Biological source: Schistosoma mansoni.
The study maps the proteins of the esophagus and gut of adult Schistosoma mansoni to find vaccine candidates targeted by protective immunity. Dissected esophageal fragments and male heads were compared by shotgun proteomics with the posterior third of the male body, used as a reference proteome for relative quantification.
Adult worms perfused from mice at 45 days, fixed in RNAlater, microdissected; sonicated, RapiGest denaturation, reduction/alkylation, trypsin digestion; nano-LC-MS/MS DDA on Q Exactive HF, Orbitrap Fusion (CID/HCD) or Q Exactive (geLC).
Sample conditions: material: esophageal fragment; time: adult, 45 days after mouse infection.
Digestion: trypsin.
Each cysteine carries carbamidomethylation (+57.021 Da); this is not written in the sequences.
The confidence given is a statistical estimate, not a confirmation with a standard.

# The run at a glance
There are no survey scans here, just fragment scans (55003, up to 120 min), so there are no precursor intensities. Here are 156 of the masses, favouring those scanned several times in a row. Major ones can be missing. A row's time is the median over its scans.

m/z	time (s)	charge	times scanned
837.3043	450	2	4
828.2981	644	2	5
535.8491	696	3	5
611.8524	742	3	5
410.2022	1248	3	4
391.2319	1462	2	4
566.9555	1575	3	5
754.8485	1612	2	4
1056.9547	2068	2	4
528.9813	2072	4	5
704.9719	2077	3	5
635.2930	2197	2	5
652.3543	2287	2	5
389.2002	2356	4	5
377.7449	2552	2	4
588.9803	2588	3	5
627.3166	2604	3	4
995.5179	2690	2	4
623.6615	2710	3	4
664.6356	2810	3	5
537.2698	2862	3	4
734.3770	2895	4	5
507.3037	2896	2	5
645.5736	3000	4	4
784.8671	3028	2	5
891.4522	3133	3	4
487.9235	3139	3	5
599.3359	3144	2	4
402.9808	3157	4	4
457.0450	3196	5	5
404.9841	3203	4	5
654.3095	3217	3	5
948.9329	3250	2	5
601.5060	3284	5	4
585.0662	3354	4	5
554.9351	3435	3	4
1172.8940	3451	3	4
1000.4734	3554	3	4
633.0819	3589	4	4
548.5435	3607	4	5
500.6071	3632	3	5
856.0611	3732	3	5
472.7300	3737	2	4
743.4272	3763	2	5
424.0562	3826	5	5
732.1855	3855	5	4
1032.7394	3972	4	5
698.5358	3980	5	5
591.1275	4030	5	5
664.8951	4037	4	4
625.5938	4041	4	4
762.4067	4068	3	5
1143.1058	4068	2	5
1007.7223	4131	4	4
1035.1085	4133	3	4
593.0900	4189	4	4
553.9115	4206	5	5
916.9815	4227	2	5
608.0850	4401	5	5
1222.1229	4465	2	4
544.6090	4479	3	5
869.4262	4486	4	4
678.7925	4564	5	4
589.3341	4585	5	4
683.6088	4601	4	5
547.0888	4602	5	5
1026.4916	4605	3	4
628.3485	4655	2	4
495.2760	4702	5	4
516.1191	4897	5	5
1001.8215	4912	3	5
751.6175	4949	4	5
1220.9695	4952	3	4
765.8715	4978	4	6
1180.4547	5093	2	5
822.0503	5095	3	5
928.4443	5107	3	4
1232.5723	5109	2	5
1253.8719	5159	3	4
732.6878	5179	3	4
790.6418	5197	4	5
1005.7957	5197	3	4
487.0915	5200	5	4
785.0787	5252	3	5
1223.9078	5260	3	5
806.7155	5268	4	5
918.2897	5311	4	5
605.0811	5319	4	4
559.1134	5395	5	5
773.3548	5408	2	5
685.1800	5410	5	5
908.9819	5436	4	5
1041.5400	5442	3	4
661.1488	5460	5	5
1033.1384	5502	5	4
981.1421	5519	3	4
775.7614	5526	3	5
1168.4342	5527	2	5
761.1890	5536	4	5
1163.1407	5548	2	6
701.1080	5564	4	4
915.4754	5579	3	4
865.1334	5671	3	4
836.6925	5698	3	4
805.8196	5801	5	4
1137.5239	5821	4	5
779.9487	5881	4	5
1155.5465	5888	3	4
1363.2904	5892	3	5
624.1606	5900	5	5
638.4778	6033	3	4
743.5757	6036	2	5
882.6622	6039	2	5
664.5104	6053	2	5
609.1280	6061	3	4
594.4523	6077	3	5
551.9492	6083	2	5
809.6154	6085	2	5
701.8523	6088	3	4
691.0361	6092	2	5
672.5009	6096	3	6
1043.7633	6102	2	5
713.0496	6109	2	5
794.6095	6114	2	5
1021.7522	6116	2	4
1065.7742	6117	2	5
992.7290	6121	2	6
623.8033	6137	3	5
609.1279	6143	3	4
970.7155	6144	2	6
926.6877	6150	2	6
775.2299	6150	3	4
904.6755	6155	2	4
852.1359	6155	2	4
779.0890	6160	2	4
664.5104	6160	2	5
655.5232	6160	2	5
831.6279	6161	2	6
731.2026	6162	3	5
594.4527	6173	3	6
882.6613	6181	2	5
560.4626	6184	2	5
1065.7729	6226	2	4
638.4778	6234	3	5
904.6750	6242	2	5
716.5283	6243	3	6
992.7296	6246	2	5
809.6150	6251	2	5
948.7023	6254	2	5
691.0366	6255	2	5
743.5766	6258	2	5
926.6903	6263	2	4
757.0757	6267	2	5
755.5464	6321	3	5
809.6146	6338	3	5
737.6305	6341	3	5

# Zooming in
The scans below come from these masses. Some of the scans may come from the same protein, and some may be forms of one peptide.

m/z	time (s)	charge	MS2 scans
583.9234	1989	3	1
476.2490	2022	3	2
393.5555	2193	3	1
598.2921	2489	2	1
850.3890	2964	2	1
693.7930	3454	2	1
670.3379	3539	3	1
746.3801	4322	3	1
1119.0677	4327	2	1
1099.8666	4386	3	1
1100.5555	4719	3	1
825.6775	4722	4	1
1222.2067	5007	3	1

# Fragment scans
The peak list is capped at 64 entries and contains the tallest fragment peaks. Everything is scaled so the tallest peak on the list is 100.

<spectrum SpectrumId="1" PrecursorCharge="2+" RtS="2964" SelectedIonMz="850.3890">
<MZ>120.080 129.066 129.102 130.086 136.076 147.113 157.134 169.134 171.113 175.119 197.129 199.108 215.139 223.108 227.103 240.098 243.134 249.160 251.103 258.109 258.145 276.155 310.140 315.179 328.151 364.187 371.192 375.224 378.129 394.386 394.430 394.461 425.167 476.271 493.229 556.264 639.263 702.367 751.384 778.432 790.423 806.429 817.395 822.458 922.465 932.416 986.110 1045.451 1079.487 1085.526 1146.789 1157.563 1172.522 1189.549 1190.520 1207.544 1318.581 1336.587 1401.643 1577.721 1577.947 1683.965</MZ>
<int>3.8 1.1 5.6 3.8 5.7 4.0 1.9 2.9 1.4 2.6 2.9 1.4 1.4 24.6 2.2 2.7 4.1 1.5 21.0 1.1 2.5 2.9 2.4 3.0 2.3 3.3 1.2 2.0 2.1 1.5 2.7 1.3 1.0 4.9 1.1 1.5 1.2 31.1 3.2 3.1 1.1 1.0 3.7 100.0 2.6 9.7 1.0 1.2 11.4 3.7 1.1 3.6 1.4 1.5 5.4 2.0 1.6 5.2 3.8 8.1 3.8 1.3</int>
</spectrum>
Marked peaks:
- imm F, 120.080
- y1-H2O+, 129.102
- y1-NH3+, 130.086
- imm Y, 136.076
- y1+, 147.113
- int(PE-CO), 199.108
- int(IE-CO), 215.139
- a2+, 223.108
- int(PE), 227.103
- int(EQ-H2O), 240.098
- int(IE), 243.134
- b2+, 251.103
- int(EQ), 258.109
- y2-H2O+, 258.145
- y2+, 276.155
- int(PET-H2O), 310.140
- int(PET), 328.151
- b3+, 364.187
- int(IEQ), 371.192
- y3+, 375.224
- int(FDD), 378.129
- y4+, 476.271
- b4+, 493.229
- int(PETVE), 556.264
- y6+, 702.367
- y7+, 817.395
- y8+, 932.416
- y9+, 1079.487
- y10-H2O+, 1189.549
- y10-NH3+, 1190.520
- y10+, 1207.544
- y11-H2O+, 1318.581
- y11+, 1336.587
ID: SYIEQFDDPETVEK (confidence 99%)

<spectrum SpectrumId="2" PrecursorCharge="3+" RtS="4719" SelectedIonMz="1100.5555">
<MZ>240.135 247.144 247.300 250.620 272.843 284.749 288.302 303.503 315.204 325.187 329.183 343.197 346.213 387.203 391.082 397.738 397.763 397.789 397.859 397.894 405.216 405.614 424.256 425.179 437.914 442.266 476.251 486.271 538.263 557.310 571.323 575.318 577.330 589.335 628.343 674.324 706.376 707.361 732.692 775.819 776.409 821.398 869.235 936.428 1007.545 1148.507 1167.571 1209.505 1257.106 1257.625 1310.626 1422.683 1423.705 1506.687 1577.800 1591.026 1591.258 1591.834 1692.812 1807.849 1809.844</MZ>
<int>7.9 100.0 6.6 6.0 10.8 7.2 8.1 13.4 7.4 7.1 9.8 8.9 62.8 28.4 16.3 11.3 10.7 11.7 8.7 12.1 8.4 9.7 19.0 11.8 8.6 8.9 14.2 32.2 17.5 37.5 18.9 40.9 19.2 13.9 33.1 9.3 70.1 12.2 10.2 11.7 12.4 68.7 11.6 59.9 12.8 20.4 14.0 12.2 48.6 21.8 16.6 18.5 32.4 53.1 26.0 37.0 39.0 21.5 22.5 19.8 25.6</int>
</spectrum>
Marked peaks:
- b2+, 247.144
- int(VSAA), 329.183
- int(SAAL), 343.197
- b3+, 346.213
- y5+, 577.330
- y6+, 706.376
- y7+, 821.398
- y8+, 936.428
- y10+, 1148.507
- y22++, 1257.106
- y13+, 1506.687
ID: VFVVSAALPTLPLQIEDAMRPDDDETTLSR (confidence 90%)

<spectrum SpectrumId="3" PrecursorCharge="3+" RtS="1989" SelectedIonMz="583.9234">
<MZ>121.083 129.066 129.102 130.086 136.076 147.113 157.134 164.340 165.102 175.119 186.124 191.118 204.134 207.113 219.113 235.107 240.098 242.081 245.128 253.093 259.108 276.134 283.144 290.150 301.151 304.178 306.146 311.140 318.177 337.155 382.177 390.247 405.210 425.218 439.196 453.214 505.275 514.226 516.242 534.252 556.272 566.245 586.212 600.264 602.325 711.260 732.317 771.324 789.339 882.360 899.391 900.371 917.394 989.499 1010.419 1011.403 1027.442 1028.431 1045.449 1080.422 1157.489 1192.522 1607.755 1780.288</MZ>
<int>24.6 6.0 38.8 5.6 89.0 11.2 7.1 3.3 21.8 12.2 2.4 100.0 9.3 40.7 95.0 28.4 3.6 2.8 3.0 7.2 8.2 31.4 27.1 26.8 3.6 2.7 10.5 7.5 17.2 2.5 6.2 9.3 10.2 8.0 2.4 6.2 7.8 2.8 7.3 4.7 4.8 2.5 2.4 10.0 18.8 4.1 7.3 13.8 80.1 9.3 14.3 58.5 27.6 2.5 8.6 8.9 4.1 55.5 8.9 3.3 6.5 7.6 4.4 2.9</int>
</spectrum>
Marked peaks: -
ID: no peptide assigned

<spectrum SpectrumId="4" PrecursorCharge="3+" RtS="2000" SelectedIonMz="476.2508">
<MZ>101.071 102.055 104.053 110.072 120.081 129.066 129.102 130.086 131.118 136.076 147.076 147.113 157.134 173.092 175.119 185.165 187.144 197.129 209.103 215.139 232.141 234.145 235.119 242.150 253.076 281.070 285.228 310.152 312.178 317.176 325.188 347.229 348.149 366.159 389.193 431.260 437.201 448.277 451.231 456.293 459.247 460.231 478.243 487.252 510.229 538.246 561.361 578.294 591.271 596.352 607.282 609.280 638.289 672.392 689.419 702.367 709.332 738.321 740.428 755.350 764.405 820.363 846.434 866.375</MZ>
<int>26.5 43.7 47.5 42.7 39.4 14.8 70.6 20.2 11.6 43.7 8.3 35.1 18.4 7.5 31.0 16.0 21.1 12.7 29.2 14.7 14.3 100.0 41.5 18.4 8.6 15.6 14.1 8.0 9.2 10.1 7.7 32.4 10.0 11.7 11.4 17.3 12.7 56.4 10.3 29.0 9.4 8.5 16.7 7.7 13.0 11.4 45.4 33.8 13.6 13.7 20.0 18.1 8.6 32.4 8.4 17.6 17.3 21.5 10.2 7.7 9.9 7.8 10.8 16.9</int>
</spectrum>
Marked peaks:
- imm Q, 101.071
- imm E, 102.055
- imm M, 104.053
- imm H, 110.072
- y1-H2O+, 129.102
- y1-NH3+, 130.086
- y1+, 147.113
- y2+, 234.145
- int(HAT), 310.152
- y3+, 347.229
- b3-H2O+, 348.149
- b3+, 366.159
- b4+, 437.201
- y4+, 448.277
- int(PHATA), 478.243
- b5+, 538.246
- y5+, 561.361
- b6-H2O+, 591.271
- int(PHATAE), 607.282
- b6+, 609.280
- y6-NH3+, 672.392
- y6+, 689.419
- b7+, 738.321
- b8+, 866.375
ID: MPHATAEQLTISK (confidence 99%)

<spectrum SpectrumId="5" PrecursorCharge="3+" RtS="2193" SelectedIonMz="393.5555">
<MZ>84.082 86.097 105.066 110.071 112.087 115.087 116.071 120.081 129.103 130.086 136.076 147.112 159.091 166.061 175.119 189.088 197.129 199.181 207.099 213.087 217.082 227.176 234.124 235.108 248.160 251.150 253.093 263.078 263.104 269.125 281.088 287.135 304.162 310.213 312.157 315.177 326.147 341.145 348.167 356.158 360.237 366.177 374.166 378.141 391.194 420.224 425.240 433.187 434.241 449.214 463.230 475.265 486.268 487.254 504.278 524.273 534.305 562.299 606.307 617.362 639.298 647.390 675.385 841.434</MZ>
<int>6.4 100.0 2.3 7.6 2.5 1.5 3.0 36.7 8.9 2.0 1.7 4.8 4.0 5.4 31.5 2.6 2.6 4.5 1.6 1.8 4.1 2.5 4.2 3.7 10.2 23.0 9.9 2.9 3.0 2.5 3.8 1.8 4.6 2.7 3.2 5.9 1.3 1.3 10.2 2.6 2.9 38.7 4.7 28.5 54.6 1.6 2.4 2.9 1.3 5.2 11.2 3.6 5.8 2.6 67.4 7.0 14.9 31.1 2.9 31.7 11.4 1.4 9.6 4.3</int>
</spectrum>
Marked peaks:
- imm L/I, 86.097
- imm H, 110.071
- imm R-NH3, 112.087
- y1+, 175.119
- int(SE-CO), 189.088
- int(PV), 197.129
- int(LL-CO), 199.181
- int(DP), 213.087
- int(SE), 217.082
- int(LL), 227.176
- b2+, 251.150
- int(HD), 253.093
- y2-NH3+, 287.135
- y2+, 304.162
- int(PVL), 310.213
- int(DPV), 312.157
- b3-H2O+, 348.167
- b3+, 366.177
- y3-NH3+, 374.166
- y3+, 391.194
- int(DPVL), 425.240
- int(HDPV), 449.214
- b4+, 463.230
- y4-H2O+, 486.268
- y4-NH3+, 487.254
- y4+, 504.278
- a5+, 534.305
- b5+, 562.299
- y5+, 617.362
- a6+, 647.390
- b6+, 675.385
ID: IHDPVLLSER (confidence 99%)

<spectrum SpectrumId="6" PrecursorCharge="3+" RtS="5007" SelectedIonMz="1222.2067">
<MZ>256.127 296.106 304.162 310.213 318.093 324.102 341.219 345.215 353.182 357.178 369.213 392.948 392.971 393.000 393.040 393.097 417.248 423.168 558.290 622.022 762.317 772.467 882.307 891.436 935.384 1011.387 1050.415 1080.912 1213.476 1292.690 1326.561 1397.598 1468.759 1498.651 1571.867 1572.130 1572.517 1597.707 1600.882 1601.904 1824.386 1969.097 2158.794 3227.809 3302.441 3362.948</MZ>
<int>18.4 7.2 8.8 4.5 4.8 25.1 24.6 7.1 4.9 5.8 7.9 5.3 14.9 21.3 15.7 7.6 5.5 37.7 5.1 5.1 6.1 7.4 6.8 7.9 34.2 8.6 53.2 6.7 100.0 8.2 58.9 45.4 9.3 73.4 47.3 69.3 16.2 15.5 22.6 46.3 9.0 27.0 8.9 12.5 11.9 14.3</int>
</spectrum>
Marked peaks:
- a2+, 296.106
- y2+, 304.162
- b2+, 324.102
- int(VQL), 341.219
- y3+, 417.248
- b3+, 423.168
- b7+, 891.436
- y7+, 935.384
- y8+, 1050.415
- y9+, 1213.476
- y10+, 1326.561
- y11+, 1397.598
- y12+, 1498.651
- y13+, 1597.707
ID: CYVVQLQELTECTEDQAVTALYDCENDIER (confidence 90%)
Probable second peptide in the scan: YLDNTSDSDIVELNIPTGIPLVYELDANLKPTK [z=3] - y3+ 345.215, b9+ 1011.387, y14+ 1600.882, y18+ 1969.097

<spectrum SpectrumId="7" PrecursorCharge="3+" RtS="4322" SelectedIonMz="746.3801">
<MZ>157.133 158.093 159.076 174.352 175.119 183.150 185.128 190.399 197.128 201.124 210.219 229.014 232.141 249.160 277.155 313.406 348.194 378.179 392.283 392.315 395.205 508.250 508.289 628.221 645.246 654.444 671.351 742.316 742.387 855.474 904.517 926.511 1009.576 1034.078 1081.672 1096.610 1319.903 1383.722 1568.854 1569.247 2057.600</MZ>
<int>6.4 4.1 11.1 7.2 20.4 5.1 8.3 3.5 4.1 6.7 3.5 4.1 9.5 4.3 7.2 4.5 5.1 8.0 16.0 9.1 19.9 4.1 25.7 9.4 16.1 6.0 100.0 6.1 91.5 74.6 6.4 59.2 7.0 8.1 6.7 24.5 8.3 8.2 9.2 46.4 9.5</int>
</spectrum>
Marked peaks:
- int(LA-CO), 157.133
- y1-NH3+, 158.093
- b2+, 159.076
- y1+, 175.119
- int(LA), 185.128
- y2+, 232.141
- int(YL-CO), 249.160
- int(YL), 277.155
- int(LAY), 348.194
- y3-NH3+, 378.179
- y3+, 395.205
- y4+, 508.289
- b6-NH3+, 628.221
- b6+, 645.246
- y5+, 671.351
- y6+, 742.387
- y7+, 855.474
- y8+, 926.511
- y10+, 1096.610
ID: SAEENNPIGQTGLALAYLYGR (confidence 99%)

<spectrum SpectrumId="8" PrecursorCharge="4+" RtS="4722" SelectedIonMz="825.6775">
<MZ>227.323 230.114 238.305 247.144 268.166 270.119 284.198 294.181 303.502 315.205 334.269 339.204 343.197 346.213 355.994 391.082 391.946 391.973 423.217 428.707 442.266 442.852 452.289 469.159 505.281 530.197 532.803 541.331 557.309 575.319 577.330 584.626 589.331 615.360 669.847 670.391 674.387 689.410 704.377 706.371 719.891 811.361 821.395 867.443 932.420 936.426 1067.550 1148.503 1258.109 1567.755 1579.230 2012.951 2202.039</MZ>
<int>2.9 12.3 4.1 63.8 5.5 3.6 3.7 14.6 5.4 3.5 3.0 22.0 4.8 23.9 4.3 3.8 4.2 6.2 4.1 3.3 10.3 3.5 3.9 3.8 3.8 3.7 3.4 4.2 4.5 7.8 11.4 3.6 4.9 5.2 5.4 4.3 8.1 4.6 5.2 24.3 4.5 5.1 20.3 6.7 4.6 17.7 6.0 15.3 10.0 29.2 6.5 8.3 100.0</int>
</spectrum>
Same neutral mass as scan 2, at another charge and at about the same time. Recurring here: scan 2's b2+, b3+, y5+, y6+, y7+, y8+ and y10+.
Marked peaks:
- int(SAA), 230.114
- b2+, 247.144
- int(PLQ), 339.204
- int(SAAL), 343.197
- b3+, 346.213
- int(LPLQ), 452.289
- y5+, 577.330
- b7+, 674.387
- y6+, 706.371
- y14++, 811.361
- y7+, 821.395
- y16++, 932.420
- y8+, 936.426
- y29+++, 1067.550
- y10+, 1148.503
- y19+, 2202.039
ID: VFVVSAALPTLPLQIEDAMRPDDDETTLSR (confidence 90%)

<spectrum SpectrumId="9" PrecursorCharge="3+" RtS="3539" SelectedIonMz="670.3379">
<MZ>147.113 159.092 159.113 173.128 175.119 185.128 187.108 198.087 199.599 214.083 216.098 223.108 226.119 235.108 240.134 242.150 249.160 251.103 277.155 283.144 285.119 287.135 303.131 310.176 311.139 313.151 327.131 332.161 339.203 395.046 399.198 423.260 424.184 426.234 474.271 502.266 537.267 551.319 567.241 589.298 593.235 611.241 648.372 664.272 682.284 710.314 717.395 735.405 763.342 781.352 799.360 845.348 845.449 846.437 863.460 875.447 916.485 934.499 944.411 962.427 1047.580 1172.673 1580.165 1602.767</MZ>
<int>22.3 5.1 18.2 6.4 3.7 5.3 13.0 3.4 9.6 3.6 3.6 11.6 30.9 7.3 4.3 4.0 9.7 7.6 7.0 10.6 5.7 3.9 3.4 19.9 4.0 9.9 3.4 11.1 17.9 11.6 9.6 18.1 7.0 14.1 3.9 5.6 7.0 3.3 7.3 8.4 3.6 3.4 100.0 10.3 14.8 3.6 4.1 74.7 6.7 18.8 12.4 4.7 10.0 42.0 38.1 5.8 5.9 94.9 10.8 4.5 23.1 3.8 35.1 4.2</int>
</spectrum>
Marked peaks:
- y1+, 147.113
- a2+, 159.113
- int(LA), 185.128
- b2+, 187.108
- int(QS-H2O), 198.087
- int(QS), 216.098
- int(SY-CO), 223.108
- int(PQ), 226.119
- int(FS), 235.108
- int(QL), 242.150
- int(YL-CO), 249.160
- int(SY), 251.103
- int(YL), 277.155
- int(YF-CO), 283.144
- int(AQS), 287.135
- int(SGSA), 303.131
- y2+, 310.176
- int(YF), 311.139
- int(QSP), 313.151
- b3-H2O+, 332.161
- int(PQL), 339.203
- y3+, 423.260
- int(SPQL), 426.234
- int(PQLY), 502.266
- y4+, 551.319
- y5+, 648.372
- b7-H2O+, 710.314
- y6-H2O+, 717.395
- y6+, 735.405
- b8-H2O+, 781.352
- b8+, 799.360
- y7-H2O+, 845.449
- y7-NH3+, 846.437
- y7+, 863.460
- y8-H2O+, 916.485
- y8+, 934.499
- b9-H2O+, 944.411
- b9+, 962.427
- y9+, 1047.580
ID: VSYFSGSAYLAQSPQLYK (confidence 99%)

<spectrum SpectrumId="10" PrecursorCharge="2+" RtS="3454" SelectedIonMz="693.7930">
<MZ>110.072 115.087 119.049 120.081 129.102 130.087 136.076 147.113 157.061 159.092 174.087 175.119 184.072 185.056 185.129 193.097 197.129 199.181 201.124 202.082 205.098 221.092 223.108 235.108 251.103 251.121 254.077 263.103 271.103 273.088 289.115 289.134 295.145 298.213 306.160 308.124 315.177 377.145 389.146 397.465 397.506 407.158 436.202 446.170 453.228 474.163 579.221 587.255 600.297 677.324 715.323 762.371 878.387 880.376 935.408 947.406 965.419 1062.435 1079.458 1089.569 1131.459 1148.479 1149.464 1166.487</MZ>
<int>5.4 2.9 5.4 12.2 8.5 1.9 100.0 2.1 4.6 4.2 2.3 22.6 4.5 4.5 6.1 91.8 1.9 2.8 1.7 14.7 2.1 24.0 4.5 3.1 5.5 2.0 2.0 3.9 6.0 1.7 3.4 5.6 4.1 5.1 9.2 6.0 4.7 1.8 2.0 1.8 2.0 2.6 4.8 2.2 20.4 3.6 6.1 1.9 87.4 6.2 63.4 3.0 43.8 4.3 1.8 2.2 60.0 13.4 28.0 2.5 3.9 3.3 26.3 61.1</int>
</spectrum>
Marked peaks:
- imm F, 120.081
- imm Y, 136.076
- int(SN-CO), 174.087
- y1+, 175.119
- int(SN-H2O), 184.072
- a2+, 193.097
- int(SN), 202.082
- b2+, 221.092
- int(YS-CO), 223.108
- int(DF-CO), 235.108
- int(YS), 251.103
- int(DF), 263.103
- int(SNS-H2O), 271.103
- int(SNS), 289.115
- y2-NH3+, 289.134
- int(FF), 295.145
- y2+, 306.160
- b3+, 308.124
- y3-NH3+, 436.202
- y3+, 453.228
- y4+, 600.297
- y5+, 715.323
- y6+, 878.387
- y7-H2O+, 947.406
- y7+, 965.419
- y8-NH3+, 1062.435
- y8+, 1079.458
- y9-H2O+, 1148.479
- y9-NH3+, 1149.464
- y9+, 1166.487
ID: GYSNSYDFFMR (confidence 99%)

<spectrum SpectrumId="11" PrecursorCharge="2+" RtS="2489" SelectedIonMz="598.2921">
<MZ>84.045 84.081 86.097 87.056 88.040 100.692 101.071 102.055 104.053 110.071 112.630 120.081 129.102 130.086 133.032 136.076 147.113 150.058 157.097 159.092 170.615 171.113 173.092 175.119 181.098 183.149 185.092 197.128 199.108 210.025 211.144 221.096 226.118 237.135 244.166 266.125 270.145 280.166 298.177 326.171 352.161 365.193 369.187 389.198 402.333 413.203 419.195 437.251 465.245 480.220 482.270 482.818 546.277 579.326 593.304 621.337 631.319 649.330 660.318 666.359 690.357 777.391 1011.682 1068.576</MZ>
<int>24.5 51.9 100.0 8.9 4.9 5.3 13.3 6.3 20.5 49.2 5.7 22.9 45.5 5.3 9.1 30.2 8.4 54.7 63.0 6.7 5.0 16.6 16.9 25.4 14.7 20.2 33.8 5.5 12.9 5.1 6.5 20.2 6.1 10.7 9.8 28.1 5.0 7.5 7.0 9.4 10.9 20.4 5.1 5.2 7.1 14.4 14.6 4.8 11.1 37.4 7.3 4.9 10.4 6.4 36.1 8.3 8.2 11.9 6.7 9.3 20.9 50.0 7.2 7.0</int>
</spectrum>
Marked peaks: -
ID: none found

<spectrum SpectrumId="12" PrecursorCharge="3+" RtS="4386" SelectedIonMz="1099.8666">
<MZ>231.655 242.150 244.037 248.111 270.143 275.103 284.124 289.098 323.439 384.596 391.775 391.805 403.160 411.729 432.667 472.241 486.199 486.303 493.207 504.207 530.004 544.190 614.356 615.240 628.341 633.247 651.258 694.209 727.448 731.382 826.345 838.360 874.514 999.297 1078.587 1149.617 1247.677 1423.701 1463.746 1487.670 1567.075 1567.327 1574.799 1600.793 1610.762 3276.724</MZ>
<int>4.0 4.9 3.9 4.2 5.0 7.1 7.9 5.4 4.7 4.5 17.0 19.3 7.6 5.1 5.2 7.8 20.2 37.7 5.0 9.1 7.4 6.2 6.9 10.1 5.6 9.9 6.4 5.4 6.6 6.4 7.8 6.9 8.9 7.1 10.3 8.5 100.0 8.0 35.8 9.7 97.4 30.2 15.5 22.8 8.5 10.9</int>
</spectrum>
Marked peaks:
- int(IQ), 242.150
- b2-H2O+, 275.103
- int(CQ), 289.098
- b3-H2O+, 403.160
- int(QTEI), 472.241
- y4+, 486.303
- b4-H2O+, 504.207
- y5+, 614.356
- b5-H2O+, 633.247
- b5+, 651.258
- y6+, 727.448
- y7+, 874.514
- y10+, 1247.677
- y12+, 1463.746
- y13+, 1600.793
ID: EYQTEIQIICQQYHSEPFEFLQPTLR (confidence 90%)

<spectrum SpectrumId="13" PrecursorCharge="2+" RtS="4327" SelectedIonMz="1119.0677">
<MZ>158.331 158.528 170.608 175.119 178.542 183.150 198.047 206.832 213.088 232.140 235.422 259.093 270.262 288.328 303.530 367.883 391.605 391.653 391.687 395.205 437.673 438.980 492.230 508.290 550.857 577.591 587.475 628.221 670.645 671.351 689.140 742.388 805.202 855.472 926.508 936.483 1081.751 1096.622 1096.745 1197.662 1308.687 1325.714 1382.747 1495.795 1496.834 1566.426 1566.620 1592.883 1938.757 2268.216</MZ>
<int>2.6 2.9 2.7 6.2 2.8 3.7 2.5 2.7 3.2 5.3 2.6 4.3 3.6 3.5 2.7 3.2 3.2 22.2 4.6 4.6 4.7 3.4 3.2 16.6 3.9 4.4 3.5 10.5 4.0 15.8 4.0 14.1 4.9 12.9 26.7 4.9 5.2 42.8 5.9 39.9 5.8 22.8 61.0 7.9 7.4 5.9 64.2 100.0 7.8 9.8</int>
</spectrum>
Same neutral mass as scan 7, in a different charge state and at about the same time. The peaks in common include that scan's y2+, y3+, y4+, y5+, y6+, y7+, y8+ and y10+.
Marked peaks:
- y1+, 175.119
- y2+, 232.140
- int(EE), 259.093
- y3+, 395.205
- y4+, 508.290
- b6-NH3+, 628.221
- y5+, 671.351
- y6+, 742.388
- y7+, 855.472
- y8+, 926.508
- y10+, 1096.622
- y11+, 1197.662
- y12-NH3+, 1308.687
- y12+, 1325.714
- y13+, 1382.747
- y15+, 1592.883
ID: SAEENNPIGQTGLALAYLYGR (confidence 99%)

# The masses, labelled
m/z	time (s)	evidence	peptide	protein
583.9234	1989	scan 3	unlabelled	-
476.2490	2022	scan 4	MPHATAEQLTISK	Ubiquitin associated protein 2 (A0A5K4F6F3)
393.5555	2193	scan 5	IHDPVLLSER	Aspartate--tRNA ligase, cytoplasmic (G4VJ11)
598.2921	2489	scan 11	unlabelled	-
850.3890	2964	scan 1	SYIEQFDDPETVEK	Sel-1-like protein, sel-1l (A0A5K4EMA1)
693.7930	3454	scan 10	GYSNSYDFFMR	Aspartate--tRNA ligase, cytoplasmic (G4VJ11)
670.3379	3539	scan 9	VSYFSGSAYLAQSPQLYK	Aspartate--tRNA ligase, cytoplasmic (G4VJ11)
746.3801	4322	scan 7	SAEENNPIGQTGLALAYLYGR	Sel-1-like protein, sel-1l (A0A5K4EMA1)
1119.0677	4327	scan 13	SAEENNPIGQTGLALAYLYGR	Sel-1-like protein, sel-1l (A0A5K4EMA1)
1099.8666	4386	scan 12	EYQTEIQIICQQYHSEPFEFLQPTLR	Aspartate--tRNA ligase, cytoplasmic (G4VJ11)
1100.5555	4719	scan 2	VFVVSAALPTLPLQIEDAMRPDDDETTLSR	Aspartate--tRNA ligase, cytoplasmic (G4VJ11)
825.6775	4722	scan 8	VFVVSAALPTLPLQIEDAMRPDDDETTLSR	Aspartate--tRNA ligase, cytoplasmic (G4VJ11)
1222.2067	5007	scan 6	CYVVQLQELTECTEDQAVTALYDCENDIER	Ubiquitin associated protein 2 (A0A5K4F6F3)

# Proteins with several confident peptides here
- Scans 1, 7 and 13: 2 peptides of Sel-1-like protein, sel-1l (A0A5K4EMA1). These scans cover residues 58-71 and 431-451 of its 788 residues.
- Scans 2, 5, 8, 9, 10 and 12: 5 peptides of Aspartate--tRNA ligase, cytoplasmic (G4VJ11). These scans cover residues 169-198, 262-279, 345-370, 436-446 and 457-466 of its 526 residues.
- Scans 4 and 6: 2 peptides of Ubiquitin associated protein 2 (A0A5K4F6F3). These scans cover residues 31-43 and 56-85 of its 905 residues.